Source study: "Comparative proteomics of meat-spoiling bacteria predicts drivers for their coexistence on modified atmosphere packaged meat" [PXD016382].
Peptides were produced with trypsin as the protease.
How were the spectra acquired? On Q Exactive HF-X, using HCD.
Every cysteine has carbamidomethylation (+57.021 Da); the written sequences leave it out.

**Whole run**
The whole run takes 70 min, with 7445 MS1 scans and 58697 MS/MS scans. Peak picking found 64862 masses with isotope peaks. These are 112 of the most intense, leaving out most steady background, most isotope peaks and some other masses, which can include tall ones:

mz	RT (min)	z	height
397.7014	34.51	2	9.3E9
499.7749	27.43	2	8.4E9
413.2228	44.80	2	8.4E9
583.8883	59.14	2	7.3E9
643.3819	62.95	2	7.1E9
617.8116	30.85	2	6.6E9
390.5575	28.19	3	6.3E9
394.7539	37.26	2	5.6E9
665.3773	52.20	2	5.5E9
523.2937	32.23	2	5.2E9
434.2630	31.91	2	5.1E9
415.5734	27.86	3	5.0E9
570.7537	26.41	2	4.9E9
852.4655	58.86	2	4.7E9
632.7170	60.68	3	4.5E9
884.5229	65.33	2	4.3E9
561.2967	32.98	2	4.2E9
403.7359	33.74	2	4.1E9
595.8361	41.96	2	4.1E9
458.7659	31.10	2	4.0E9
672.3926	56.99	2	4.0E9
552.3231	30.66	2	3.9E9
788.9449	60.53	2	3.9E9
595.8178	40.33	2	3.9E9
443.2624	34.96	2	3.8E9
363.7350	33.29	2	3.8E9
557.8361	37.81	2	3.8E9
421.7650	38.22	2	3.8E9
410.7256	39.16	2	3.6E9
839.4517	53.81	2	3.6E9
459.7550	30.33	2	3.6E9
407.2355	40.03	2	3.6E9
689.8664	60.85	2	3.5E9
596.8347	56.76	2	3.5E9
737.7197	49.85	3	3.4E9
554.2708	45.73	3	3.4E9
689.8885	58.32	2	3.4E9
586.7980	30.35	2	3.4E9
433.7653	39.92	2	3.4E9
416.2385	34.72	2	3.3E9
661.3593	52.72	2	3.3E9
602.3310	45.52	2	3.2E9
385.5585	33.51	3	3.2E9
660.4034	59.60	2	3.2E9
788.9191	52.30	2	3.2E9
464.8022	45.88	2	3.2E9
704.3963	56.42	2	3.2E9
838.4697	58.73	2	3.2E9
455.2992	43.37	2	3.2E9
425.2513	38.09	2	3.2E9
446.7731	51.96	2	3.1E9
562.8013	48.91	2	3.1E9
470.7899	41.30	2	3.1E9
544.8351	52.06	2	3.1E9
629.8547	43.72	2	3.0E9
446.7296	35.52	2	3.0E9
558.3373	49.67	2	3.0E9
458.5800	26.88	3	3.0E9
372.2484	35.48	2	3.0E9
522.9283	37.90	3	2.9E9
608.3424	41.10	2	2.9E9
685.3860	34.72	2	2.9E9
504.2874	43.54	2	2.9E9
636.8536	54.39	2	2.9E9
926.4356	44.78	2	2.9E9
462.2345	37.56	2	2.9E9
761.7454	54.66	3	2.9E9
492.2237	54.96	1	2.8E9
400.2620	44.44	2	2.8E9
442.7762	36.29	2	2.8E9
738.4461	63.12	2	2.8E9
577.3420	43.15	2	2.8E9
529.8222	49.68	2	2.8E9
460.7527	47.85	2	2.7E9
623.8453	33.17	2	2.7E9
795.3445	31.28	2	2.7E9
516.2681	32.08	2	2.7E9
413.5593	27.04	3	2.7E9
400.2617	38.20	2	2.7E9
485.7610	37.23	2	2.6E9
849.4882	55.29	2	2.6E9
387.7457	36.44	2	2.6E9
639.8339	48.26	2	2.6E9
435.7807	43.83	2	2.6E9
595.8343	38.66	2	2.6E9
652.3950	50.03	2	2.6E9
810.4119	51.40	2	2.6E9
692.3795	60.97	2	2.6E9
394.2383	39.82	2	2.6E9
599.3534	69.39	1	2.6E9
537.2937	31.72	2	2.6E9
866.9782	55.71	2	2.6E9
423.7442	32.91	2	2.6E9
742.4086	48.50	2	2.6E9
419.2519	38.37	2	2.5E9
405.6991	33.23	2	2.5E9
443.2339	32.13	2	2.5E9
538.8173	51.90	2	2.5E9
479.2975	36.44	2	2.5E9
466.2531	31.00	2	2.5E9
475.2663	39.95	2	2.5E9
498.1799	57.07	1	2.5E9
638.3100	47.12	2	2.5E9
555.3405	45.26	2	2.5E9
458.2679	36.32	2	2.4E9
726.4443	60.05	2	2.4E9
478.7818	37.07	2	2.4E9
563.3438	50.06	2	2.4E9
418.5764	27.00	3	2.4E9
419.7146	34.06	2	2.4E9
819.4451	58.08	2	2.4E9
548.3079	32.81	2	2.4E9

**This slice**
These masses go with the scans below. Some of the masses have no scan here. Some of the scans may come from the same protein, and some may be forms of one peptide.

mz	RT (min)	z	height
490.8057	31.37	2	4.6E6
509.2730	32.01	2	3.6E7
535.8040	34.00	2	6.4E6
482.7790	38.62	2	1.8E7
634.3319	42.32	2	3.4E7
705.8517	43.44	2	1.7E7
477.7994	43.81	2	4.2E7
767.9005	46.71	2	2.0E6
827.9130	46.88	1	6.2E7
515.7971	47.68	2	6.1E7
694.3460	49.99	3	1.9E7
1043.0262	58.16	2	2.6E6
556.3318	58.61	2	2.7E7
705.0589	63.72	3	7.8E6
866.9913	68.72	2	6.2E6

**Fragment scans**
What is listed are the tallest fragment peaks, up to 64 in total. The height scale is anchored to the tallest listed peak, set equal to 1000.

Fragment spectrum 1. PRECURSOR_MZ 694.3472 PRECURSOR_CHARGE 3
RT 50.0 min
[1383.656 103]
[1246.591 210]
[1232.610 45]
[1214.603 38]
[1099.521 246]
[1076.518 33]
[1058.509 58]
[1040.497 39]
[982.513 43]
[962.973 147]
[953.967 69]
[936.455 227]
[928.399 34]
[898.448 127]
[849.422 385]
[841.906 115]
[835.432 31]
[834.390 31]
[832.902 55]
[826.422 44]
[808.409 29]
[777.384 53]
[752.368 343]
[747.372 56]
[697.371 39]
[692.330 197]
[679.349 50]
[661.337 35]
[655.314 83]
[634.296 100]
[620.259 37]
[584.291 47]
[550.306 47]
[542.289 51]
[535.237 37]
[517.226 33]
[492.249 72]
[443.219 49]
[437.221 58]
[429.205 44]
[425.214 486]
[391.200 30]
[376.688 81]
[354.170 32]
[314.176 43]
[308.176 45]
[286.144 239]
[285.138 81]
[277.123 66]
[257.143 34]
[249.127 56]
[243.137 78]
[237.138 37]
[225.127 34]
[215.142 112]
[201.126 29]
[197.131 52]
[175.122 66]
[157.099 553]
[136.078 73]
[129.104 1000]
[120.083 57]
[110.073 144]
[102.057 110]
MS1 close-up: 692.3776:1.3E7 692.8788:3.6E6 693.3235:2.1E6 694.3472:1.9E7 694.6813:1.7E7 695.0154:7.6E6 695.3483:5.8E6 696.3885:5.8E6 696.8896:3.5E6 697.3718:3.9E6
Explained peaks: 102.057 imm E | 110.073 imm H | 120.083 imm F | 129.104 a2 | 136.078 imm Y | 157.099 b2 | 175.122 y1 | 215.142 internal-EI-CO | 225.127 internal-EI-H2O | 237.138 internal-VH | 243.137 internal-EI | 257.143 internal-HF-CO | 285.138 internal-HF | 286.144 b3 | 308.176 internal-AVH | 314.176 internal-IEA | 376.688 y6²⁺ | 391.200 y3 | 425.214 y7²⁺ | 437.221 internal-EAVH | 443.219 internal-EIEA | 492.249 y4 | 535.237 internal-HFYS | 655.314 y5 | 692.330 y11²⁺ | 752.368 y6 | 777.384 y13²⁺ | 832.902 y14-H2O²⁺ | 841.906 y14²⁺ | 849.422 y7 | 898.448 y15²⁺ | 936.455 y8 | 953.967 y16-H2O²⁺ | 962.973 y16²⁺ | 982.513 b9 | 1099.521 y9 | 1214.603 b11-H2O | 1232.610 b11 | 1246.591 y10 | 1383.656 y11
Best candidate: GVEIEAVHFYSPPYTSER
Conf.: confident

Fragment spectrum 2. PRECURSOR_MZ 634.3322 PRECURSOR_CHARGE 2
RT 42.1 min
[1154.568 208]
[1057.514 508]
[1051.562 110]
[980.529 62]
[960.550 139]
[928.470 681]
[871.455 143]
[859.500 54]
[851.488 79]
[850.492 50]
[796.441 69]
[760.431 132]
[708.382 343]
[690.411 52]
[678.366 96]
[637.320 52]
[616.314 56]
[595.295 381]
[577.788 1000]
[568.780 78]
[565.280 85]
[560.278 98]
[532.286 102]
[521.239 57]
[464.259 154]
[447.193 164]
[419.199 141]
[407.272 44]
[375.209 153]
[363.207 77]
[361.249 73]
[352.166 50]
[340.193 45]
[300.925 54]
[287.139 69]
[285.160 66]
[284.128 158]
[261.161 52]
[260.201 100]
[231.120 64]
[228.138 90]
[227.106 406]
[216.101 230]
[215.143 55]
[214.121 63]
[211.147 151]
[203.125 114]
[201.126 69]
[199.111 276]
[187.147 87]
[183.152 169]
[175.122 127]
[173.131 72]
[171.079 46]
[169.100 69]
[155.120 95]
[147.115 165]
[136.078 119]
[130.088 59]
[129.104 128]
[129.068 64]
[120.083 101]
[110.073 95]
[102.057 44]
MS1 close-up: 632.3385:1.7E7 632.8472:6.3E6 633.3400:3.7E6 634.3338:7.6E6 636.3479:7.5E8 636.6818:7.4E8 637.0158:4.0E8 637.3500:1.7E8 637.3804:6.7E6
Explained peaks: 102.057 imm E | 136.078 imm Y | 175.122 y1 | 183.152 a2 | 199.111 internal-PE-CO | 211.147 b2 | 227.106 internal-PE | 284.128 internal-PEG | 340.193 b3 | 363.207 y3 | 447.193 internal-PEGY | 532.286 a5 | 560.278 b5 | 568.780 y10-H2O²⁺ | 577.788 y10²⁺ | 595.295 y5 | 708.382 y6 | 871.455 y7 | 928.470 y8 | 1057.514 y9 | 1154.568 y10
Best candidate: IPEGYIMTSTR
Conf.: confident
Probably mixed in: DVHAAAIPAVSAPHLGSASK (3+, m/z 633.68): 147.115 y1 | 352.166 b3 | 565.280 b6 | 678.366 b7 | 796.441 y8

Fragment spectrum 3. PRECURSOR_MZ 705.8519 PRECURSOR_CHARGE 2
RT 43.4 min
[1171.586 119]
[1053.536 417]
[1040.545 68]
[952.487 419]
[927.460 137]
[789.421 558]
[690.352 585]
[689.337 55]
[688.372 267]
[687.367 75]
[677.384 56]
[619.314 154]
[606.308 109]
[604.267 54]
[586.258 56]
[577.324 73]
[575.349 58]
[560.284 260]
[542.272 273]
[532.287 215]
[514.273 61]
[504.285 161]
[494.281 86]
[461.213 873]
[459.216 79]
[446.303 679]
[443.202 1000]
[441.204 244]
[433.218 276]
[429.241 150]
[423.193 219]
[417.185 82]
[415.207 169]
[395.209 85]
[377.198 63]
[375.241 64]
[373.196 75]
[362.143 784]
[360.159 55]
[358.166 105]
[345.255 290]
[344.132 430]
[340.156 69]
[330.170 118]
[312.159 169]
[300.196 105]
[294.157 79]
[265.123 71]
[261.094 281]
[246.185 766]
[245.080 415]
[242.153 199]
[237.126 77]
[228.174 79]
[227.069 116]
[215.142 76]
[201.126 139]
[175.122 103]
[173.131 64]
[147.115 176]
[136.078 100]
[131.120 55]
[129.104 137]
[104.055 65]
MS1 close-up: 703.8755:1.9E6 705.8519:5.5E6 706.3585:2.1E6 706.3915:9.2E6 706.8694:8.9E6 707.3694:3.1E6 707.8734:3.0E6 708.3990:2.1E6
Explained peaks: 136.078 imm Y | 175.122 y1 | 227.069 b2-H2O | 245.080 b2 | 330.170 a3 | 340.156 b3-H2O | 358.166 b3 | 375.241 y3 | 441.204 b4-H2O | 459.216 b4 | 504.285 y4 | 604.267 b5-H2O | 619.314 y5 | 690.352 y6 | 789.421 y7 | 952.487 y8 | 1053.536 y9
Best candidate: EDITYVADETVR
Conf.: confident

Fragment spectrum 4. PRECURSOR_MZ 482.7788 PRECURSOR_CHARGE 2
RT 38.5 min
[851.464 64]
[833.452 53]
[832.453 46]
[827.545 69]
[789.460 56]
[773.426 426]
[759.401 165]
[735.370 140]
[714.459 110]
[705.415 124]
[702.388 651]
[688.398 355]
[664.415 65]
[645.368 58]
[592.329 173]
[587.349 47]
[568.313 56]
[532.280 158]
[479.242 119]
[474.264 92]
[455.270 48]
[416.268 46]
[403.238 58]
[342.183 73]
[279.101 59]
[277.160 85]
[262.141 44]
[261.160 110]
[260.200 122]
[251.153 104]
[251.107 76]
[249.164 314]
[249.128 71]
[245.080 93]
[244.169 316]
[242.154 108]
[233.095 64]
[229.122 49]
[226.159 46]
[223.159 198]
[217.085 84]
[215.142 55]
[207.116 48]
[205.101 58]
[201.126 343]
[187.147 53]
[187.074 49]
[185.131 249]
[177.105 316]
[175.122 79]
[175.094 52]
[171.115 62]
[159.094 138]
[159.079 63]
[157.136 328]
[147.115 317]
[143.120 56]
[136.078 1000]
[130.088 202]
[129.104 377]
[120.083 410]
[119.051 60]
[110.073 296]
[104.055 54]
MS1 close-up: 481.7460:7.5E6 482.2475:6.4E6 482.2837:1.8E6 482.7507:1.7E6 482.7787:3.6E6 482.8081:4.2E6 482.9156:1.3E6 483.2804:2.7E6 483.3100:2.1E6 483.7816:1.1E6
Explained peaks: 129.104 y1-H2O | 130.088 y1-NH3 | 136.078 imm Y | 147.115 y1 | 226.159 y2-H2O | 229.122 y4-NH3²⁺ | 244.169 y2 | 249.164 a2 | 277.160 b2 | 474.264 y4 | 587.349 y5 | 688.398 y6 | 833.452 y7-H2O | 851.464 y7
Best candidate: LYTITEPK
Conf.: confident
Probably mixed in: HINNLLLK (2+, m/z 482.81): 251.153 b2 | 260.200 y2 | 479.242 b4 | 592.329 b5 | 705.415 b6 | 714.459 y6 | 827.545 y7

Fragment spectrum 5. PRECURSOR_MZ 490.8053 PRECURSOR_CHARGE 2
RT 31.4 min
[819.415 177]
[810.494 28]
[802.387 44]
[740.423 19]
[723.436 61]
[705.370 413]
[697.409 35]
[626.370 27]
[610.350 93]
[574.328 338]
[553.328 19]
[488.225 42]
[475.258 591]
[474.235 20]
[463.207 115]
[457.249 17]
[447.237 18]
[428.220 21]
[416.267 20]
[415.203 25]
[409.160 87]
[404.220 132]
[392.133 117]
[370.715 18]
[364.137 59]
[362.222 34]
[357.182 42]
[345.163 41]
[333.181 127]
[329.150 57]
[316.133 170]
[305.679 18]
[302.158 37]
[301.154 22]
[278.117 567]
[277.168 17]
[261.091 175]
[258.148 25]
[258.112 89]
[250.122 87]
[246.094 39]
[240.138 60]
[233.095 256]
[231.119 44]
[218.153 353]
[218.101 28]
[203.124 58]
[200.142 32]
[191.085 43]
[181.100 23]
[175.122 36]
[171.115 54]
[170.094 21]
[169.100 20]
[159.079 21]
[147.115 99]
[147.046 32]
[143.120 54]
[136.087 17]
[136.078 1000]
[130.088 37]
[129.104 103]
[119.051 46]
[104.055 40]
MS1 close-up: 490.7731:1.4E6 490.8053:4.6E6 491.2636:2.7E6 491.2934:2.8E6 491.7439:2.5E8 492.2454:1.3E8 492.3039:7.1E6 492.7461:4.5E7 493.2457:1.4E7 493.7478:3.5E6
Explained peaks: 129.104 y1-H2O | 130.088 y1-NH3 | 143.120 a2 | 147.115 y1 | 171.115 b2 | 200.142 y2-H2O | 218.153 y2 | 626.370 y6 | 697.409 y7 | 810.494 y8
Best candidate: AVLAASIHAK
Conf.: probable
Probably mixed in: YNMVAADAK (2+, m/z 491.74): 278.117 b2 | 333.181 y3 | 404.220 y4 | 409.160 b3 | 475.258 y5 | 574.328 y6 | 705.370 y7 | 819.415 y8

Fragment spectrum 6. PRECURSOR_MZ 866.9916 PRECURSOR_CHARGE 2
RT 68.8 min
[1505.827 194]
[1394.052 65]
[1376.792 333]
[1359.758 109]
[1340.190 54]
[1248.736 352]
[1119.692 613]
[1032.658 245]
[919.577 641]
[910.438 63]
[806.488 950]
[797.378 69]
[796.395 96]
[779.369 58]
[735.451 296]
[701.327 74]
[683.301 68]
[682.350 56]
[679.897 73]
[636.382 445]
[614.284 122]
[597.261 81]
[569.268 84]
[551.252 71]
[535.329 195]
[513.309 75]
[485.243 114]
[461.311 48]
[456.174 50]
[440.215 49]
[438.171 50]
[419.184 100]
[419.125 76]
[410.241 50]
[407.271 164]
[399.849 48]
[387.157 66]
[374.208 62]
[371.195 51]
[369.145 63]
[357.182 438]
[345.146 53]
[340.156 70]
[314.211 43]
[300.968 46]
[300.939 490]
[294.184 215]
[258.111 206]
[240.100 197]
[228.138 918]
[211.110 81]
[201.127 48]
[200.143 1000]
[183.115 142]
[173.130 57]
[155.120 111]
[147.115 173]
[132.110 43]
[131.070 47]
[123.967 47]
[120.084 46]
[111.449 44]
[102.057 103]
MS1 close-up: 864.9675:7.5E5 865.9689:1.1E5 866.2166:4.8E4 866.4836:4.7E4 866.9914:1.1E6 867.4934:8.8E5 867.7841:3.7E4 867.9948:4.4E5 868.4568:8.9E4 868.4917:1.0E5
Explained peaks: 102.057 imm E | 120.084 imm F | 147.115 y1 | 173.130 internal-SL-CO | 183.115 internal-SL-H2O | 200.143 a2 | 201.127 internal-SL | 211.110 b2-NH3 | 228.138 b2 | 240.100 internal-EQ-H2O | 258.111 internal-EQ | 294.184 y2 | 314.211 internal-SLI | 340.156 b3-NH3 | 345.146 internal-QES | 357.182 b3 | 369.145 internal-EQE-H2O | 371.195 internal-LEQ | 387.157 internal-EQE | 407.271 y3 | 485.243 b4 | 535.329 y4 | 597.261 b5-NH3 | 614.284 b5 | 636.382 y5 | 679.897 y12-H2O²⁺ | 683.301 b6-H2O | 701.327 b6 | 735.451 y6 | 796.395 b7-H2O | 797.378 b7-NH3 | 806.488 y7 | 919.577 y8 | 1032.658 y9 | 1119.692 y10 | 1248.736 y11 | 1359.758 y12-NH3 | 1376.792 y12 | 1505.827 y13
Best candidate: NLEQESLIAVTQLFK
Conf.: confident

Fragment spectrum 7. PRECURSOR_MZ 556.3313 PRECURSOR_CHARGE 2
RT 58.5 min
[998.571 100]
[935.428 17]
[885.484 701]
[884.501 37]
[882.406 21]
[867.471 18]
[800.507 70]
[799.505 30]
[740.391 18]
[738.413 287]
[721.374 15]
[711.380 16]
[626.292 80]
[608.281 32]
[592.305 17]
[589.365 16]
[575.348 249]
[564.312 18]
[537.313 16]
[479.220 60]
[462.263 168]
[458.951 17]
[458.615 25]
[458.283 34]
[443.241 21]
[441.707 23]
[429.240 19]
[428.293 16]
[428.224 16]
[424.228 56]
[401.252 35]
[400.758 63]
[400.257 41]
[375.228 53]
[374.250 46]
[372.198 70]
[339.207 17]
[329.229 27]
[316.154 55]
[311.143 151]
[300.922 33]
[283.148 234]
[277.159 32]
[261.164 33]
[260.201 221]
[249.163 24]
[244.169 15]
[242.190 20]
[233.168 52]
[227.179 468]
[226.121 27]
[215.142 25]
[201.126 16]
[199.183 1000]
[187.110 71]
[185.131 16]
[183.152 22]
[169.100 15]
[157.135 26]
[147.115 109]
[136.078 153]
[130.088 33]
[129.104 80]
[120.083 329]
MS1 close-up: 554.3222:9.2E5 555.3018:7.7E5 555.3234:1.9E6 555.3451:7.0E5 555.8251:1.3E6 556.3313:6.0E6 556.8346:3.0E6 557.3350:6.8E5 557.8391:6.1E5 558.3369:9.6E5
Explained peaks: 120.083 imm F | 129.104 y1-H2O | 130.088 y1-NH3 | 136.078 imm Y | 147.115 y1 | 199.183 a2 | 201.126 internal-LS | 227.179 b2 | 233.168 internal-LF-CO | 242.190 y2-H2O | 249.163 internal-YL-CO | 260.201 y2 | 261.164 internal-LF | 277.159 internal-YL | 283.148 internal-FY-CO | 311.143 internal-FY | 316.154 internal-LSD | 374.250 b3 | 375.228 y3 | 424.228 internal-LFY | 429.240 internal-LSDI | 443.241 y7²⁺ | 462.263 y4 | 479.220 internal-YLSD | 537.313 b4 | 575.348 y5 | 738.413 y6 | 867.471 y7-H2O | 885.484 y7 | 998.571 y8
Best candidate: LLFYLSDIK
Conf.: confident

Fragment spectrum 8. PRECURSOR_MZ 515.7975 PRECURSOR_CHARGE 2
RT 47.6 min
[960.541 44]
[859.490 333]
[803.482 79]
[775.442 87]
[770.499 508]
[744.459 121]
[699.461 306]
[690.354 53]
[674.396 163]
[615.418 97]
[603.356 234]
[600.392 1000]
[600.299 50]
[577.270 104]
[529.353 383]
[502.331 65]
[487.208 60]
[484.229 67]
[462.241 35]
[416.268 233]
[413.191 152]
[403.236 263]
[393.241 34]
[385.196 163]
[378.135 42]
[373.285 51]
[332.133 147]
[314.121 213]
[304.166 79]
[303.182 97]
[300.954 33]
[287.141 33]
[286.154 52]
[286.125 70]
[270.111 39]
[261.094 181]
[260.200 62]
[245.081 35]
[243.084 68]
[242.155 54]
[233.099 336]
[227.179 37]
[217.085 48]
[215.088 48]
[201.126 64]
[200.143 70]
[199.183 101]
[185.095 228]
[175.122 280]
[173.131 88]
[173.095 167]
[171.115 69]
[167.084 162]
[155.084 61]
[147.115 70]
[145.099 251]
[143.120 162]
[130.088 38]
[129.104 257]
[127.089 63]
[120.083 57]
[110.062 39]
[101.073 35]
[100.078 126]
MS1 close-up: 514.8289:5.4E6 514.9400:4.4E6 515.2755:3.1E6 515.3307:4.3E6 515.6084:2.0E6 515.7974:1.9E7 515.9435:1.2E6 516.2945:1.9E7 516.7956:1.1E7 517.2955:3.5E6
Explained peaks: 101.073 imm Q | 143.120 internal-AV-CO | 171.115 internal-AV | 175.122 y1 | 199.183 internal-LL-CO | 227.179 internal-LL | 233.099 a2 | 242.155 internal-LQ | 243.084 b2-H2O | 261.094 b2 | 286.154 y2-NH3 | 303.182 y2 | 314.121 b3-H2O | 332.133 b3 | 413.191 b4-H2O | 416.268 y3 | 484.229 b5-H2O | 529.353 y4 | 600.392 y5 | 699.461 y6 | 770.499 y7
Best candidate: EMAVALLQR
Conf.: confident

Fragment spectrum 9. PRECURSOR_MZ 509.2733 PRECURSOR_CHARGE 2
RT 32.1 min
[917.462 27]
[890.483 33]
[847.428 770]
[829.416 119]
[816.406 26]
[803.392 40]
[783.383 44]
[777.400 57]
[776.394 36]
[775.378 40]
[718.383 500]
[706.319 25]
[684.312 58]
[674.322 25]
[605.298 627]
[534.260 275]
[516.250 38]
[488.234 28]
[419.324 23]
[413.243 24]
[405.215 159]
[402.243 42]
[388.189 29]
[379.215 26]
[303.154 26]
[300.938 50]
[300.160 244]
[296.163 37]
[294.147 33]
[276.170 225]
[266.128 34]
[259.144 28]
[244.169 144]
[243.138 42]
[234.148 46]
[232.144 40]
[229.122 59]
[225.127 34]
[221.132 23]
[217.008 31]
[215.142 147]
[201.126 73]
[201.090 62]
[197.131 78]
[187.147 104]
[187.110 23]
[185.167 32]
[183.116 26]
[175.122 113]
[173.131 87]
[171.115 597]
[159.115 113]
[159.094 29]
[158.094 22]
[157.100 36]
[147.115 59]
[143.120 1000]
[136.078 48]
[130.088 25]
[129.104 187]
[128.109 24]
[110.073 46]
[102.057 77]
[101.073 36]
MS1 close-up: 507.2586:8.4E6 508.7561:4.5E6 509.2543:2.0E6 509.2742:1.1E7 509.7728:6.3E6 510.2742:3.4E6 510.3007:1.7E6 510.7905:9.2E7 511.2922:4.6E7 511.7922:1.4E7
Explained peaks: 102.057 imm E | 143.120 a2 | 158.094 y1-NH3 | 171.115 b2 | 175.122 y1 | 201.090 internal-AE | 201.126 internal-VE-CO | 215.142 internal-EL-CO | 225.127 internal-EL-H2O | 229.122 internal-VE | 243.138 internal-EL | 259.144 y2-NH3 | 276.170 y2 | 294.147 y5-H2O²⁺ | 300.160 b3 | 303.154 y5²⁺ | 388.189 y3-NH3 | 405.215 y3 | 413.243 b4 | 516.250 y4-H2O | 534.260 y4 | 605.298 y5 | 718.383 y6 | 829.416 y7-H2O | 847.428 y7
Best candidate: AVELAEETR
Conf.: confident

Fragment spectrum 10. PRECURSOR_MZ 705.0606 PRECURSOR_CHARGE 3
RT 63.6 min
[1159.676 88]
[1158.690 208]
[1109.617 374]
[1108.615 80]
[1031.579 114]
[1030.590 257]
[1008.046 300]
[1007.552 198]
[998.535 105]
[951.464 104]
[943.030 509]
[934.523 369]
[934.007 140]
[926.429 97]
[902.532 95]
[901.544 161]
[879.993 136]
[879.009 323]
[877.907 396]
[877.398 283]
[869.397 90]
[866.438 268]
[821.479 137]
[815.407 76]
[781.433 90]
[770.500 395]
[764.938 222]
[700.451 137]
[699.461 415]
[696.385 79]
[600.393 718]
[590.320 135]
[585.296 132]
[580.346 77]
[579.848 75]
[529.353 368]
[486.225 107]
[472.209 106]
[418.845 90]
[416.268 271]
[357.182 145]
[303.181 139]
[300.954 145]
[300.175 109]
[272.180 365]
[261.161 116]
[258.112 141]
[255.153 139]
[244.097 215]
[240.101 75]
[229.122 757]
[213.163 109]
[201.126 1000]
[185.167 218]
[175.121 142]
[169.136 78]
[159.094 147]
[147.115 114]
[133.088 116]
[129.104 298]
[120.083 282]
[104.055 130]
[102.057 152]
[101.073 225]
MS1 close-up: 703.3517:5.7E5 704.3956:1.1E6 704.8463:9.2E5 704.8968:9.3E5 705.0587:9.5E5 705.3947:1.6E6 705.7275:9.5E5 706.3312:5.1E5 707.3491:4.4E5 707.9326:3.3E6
Compared with scan 8, the neutral mass is about 1082.58 Da heavier. Shared peaks include scan 8's y1, y2, y3, y4, y5, y6 and y7.
Explained peaks: 101.073 imm Q | 102.057 imm E | 104.055 imm M | 175.121 y1 | 201.126 a2 | 229.122 b2 | 240.101 internal-EQ-H2O | 244.097 internal-QD | 258.112 internal-EQ | 303.181 y2 | 357.182 b3 | 416.268 y3 | 472.209 b4 | 486.225 internal-EQDI | 529.353 y4 | 579.848 y10²⁺ | 580.346 y10²⁺+i | 585.296 b5 | 600.393 y5 | 699.461 y6 | 764.938 y13²⁺ | 770.500 y7 | 821.479 y14²⁺ | 901.544 y8 | 934.523 y16-NH3²⁺ | 943.030 y16²⁺ | 998.535 y17-H2O²⁺ | 1007.552 y17²⁺ | 1008.046 y17²⁺+i | 1030.590 y9 | 1158.690 y10
Best candidate: VEQDIEQIKEMAVALLQR
Conf.: confident

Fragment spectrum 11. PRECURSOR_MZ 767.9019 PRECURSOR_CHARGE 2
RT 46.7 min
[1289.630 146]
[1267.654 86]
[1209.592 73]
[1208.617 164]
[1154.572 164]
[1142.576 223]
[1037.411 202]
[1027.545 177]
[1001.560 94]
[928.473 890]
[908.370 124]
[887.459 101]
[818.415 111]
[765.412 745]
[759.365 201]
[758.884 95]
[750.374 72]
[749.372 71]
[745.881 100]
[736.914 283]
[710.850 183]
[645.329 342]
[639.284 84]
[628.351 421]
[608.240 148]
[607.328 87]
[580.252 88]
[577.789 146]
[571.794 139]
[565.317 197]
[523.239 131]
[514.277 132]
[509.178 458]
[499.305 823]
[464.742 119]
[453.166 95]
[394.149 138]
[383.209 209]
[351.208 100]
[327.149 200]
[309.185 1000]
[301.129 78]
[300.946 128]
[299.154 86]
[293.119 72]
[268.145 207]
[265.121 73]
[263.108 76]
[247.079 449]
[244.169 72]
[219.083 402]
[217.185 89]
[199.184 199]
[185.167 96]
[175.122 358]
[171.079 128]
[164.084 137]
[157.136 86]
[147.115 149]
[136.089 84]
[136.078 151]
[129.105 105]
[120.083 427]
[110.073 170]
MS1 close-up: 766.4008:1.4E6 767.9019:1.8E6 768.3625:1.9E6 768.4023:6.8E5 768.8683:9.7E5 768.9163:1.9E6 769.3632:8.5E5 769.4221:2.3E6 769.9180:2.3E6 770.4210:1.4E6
Compared with scan 2, this peptide measures about 267.14 Da heavier. Shared peaks include that scan's y1, y8, y10 and y10²⁺. Moved by the same mass: that scan's b3 to 607.328 (b5 here).
Explained peaks: 136.078 imm Y | 175.122 y1 | 268.145 b2 | 464.742 y8²⁺ | 577.789 y10²⁺ | 607.328 b5 | 928.473 y8 | 1154.572 y10 | 1267.654 y11
Best candidate: [Gln->pyro-Glu]-QRIPEGYIMTSTR
Conf.: probable
Probably mixed in: DMFDVYHEPINR (2+, m/z 768.36): 247.079 b2 | 394.149 b3 | 499.305 y4 | 509.178 b4 | 628.351 y5 | 765.412 y6 | 908.370 b7 | 1027.545 y8 | 1142.576 y9

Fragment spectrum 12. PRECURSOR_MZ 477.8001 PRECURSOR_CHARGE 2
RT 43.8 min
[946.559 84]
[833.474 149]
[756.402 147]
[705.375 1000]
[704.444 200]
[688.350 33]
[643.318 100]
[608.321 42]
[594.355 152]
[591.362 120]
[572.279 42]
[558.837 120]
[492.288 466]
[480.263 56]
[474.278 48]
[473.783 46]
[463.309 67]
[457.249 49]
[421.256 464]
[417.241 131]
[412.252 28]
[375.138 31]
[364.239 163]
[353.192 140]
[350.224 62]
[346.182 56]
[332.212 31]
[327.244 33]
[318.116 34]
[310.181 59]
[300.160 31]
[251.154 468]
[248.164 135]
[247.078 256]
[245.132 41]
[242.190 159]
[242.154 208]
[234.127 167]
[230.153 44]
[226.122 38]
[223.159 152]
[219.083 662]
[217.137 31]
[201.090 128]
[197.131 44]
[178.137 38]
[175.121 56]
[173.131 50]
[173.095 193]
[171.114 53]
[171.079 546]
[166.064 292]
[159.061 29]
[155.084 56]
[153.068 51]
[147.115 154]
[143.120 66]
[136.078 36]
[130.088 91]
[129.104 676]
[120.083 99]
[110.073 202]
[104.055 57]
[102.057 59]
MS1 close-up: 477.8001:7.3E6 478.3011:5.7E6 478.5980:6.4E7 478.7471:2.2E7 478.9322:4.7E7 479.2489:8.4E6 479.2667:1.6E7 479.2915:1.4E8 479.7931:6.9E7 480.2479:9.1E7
Explained peaks: 110.073 imm H | 120.083 imm F | 129.104 y1-H2O | 130.088 y1-NH3 | 147.115 y1 | 223.159 a2 | 230.153 y2-H2O | 248.164 y2 | 251.154 b2 | 346.182 internal-PFT | 350.224 internal-HLV | 364.239 b3 | 412.252 y7-H2O²⁺ | 421.256 y7²⁺ | 463.309 b4 | 474.278 y4-H2O | 492.288 y4 | 591.362 y5 | 704.444 y6
Best candidate: IHLVPFTK
Conf.: confident
Probably mixed in: DMAGILKPQAAYR (3+, m/z 478.60): 175.121 y1 | 247.078 b2 | 318.116 b3 | 375.138 b4 | 480.263 y4 | 608.321 y5 | 705.375 y6 | 833.474 y7 | 946.559 y8

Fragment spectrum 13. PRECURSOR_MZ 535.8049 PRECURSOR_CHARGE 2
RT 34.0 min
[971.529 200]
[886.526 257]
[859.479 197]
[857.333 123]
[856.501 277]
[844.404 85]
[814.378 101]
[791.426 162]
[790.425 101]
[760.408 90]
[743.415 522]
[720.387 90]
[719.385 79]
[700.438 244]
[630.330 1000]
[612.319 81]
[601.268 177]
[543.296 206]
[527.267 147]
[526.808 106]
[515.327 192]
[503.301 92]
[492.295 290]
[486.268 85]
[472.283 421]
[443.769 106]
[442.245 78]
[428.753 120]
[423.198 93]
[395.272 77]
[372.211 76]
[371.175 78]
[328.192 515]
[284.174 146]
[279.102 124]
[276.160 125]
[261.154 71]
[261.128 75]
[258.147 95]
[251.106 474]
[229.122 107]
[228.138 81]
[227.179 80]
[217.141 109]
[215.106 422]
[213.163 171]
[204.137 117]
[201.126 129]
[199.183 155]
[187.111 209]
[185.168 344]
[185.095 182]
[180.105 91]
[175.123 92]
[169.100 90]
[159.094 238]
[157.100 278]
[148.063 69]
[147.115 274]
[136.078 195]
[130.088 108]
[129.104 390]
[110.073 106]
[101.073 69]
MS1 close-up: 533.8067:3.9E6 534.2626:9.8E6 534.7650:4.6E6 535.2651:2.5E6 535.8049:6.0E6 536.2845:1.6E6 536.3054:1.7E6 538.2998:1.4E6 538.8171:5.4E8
Explained peaks: 110.073 imm H | 129.104 y1-H2O | 130.088 y1-NH3 | 147.115 y1 | 187.111 a2 | 215.106 b2 | 284.174 y2 | 328.192 b3 | 372.211 y7²⁺ | 428.753 y8²⁺ | 442.245 y4 | 486.268 y9²⁺ | 543.296 y5 | 612.319 y6-H2O | 630.330 y6 | 743.415 y7 | 856.501 y8 | 971.529 y9
Best candidate: VDLLSTSAHK
Conf.: confident

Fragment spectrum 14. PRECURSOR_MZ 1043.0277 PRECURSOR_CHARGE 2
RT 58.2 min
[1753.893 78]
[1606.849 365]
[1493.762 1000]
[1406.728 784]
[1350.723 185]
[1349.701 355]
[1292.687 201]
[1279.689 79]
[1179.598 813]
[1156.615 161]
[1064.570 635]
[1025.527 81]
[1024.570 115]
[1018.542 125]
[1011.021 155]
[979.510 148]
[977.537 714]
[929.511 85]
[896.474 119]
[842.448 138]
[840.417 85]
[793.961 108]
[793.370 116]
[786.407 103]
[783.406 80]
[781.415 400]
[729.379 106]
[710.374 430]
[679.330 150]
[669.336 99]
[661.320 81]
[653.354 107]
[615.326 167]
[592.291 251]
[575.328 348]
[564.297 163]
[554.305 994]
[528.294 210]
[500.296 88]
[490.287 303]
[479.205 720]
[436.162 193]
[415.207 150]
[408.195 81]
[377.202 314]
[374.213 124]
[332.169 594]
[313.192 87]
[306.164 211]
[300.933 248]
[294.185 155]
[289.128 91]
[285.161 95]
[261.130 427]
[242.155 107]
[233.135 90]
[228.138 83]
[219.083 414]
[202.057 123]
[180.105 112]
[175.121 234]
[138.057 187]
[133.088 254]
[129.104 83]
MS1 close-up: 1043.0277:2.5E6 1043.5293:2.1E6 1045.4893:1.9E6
Explained peaks: 175.121 y1 | 219.083 b2 | 228.138 internal-GGI | 233.135 internal-M[Oxidation]L-CO | 261.130 internal-M[Oxidation]L | 306.164 y2 | 332.169 b3 | 374.213 internal-LM[Oxidation]L | 377.202 y3 | 415.207 b4-CH4SO | 479.205 b4 | 490.287 y4 | 528.294 b5-CH4SO | 564.297 a5 | 592.291 b5 | 615.326 b6-CH4SO | 653.354 y5 | 661.320 b6-H2O | 679.330 b6 | 710.374 y6 | 781.415 y7 | 793.370 b8 | 977.537 y9 | 1011.021 prec-CH4SO²⁺ | 1064.570 y10 | 1179.598 y11 | 1292.687 y12 | 1349.701 y13 | 1406.728 y14 | 1493.762 y15 | 1606.849 y16 | 1753.893 y17
Best candidate: AM[Oxidation]LM[Oxidation]LSGGIDSPVAGYLAMR
Conf.: confident

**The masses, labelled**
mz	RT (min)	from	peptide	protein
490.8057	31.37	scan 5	AVLAASIHAK	cysteine desulfurase (A0A1D2JWW4)
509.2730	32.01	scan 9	AVELAEETR	cysteine desulfurase (A0A1D2JWW4)
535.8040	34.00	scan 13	VDLLSTSAHK	cysteine desulfurase (A0A1D2JWW4)
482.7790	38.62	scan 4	LYTITEPK	Uncharacterized protein (A0A2X0S1Y2)
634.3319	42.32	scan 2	IPEGYIMTSTR	trmG
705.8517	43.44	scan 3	EDITYVADETVR	cysteine desulfurase (A0A1D2JWW4)
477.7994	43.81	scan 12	IHLVPFTK	trmG
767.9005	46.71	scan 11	[Gln->pyro-Glu]-QRIPEGYIMTSTR	trmG
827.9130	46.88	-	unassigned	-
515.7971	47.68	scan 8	EMAVALLQR	trmG
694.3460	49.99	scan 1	GVEIEAVHFYSPPYTSER	trmG
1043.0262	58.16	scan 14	AM[Oxidation]LM[Oxidation]LSGGIDSPVAGYLAMR	trmG
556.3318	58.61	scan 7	LLFYLSDIK	Uncharacterized protein (A0A2X0S1Y2)
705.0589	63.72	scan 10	VEQDIEQIKEMAVALLQR	trmG
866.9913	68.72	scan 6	NLEQESLIAVTQLFK	czrA

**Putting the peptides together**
- Scans 1, 2, 8, 10, 11, 12 and 14: 7 peptides of Probable tRNA sulfurtransferase (trmG, A0A2X0SE64). These scans cover residues 82-99, 182-201, 203-220, 241-248 and 255-267 of its 405 residues.
- Scans 3, 5, 9 and 13: 4 peptides of cysteine desulfurase (CNY62_09945, A0A1D2JWW4). These scans cover residues 52-61, 193-202, 249-257 and 362-373 of its 380 residues.
- Scans 4 and 7: 2 peptides of Uncharacterized protein (BTBSAS_20257, A0A2X0S1Y2). These scans cover residues 79-86 and 91-99 of its 99 residues.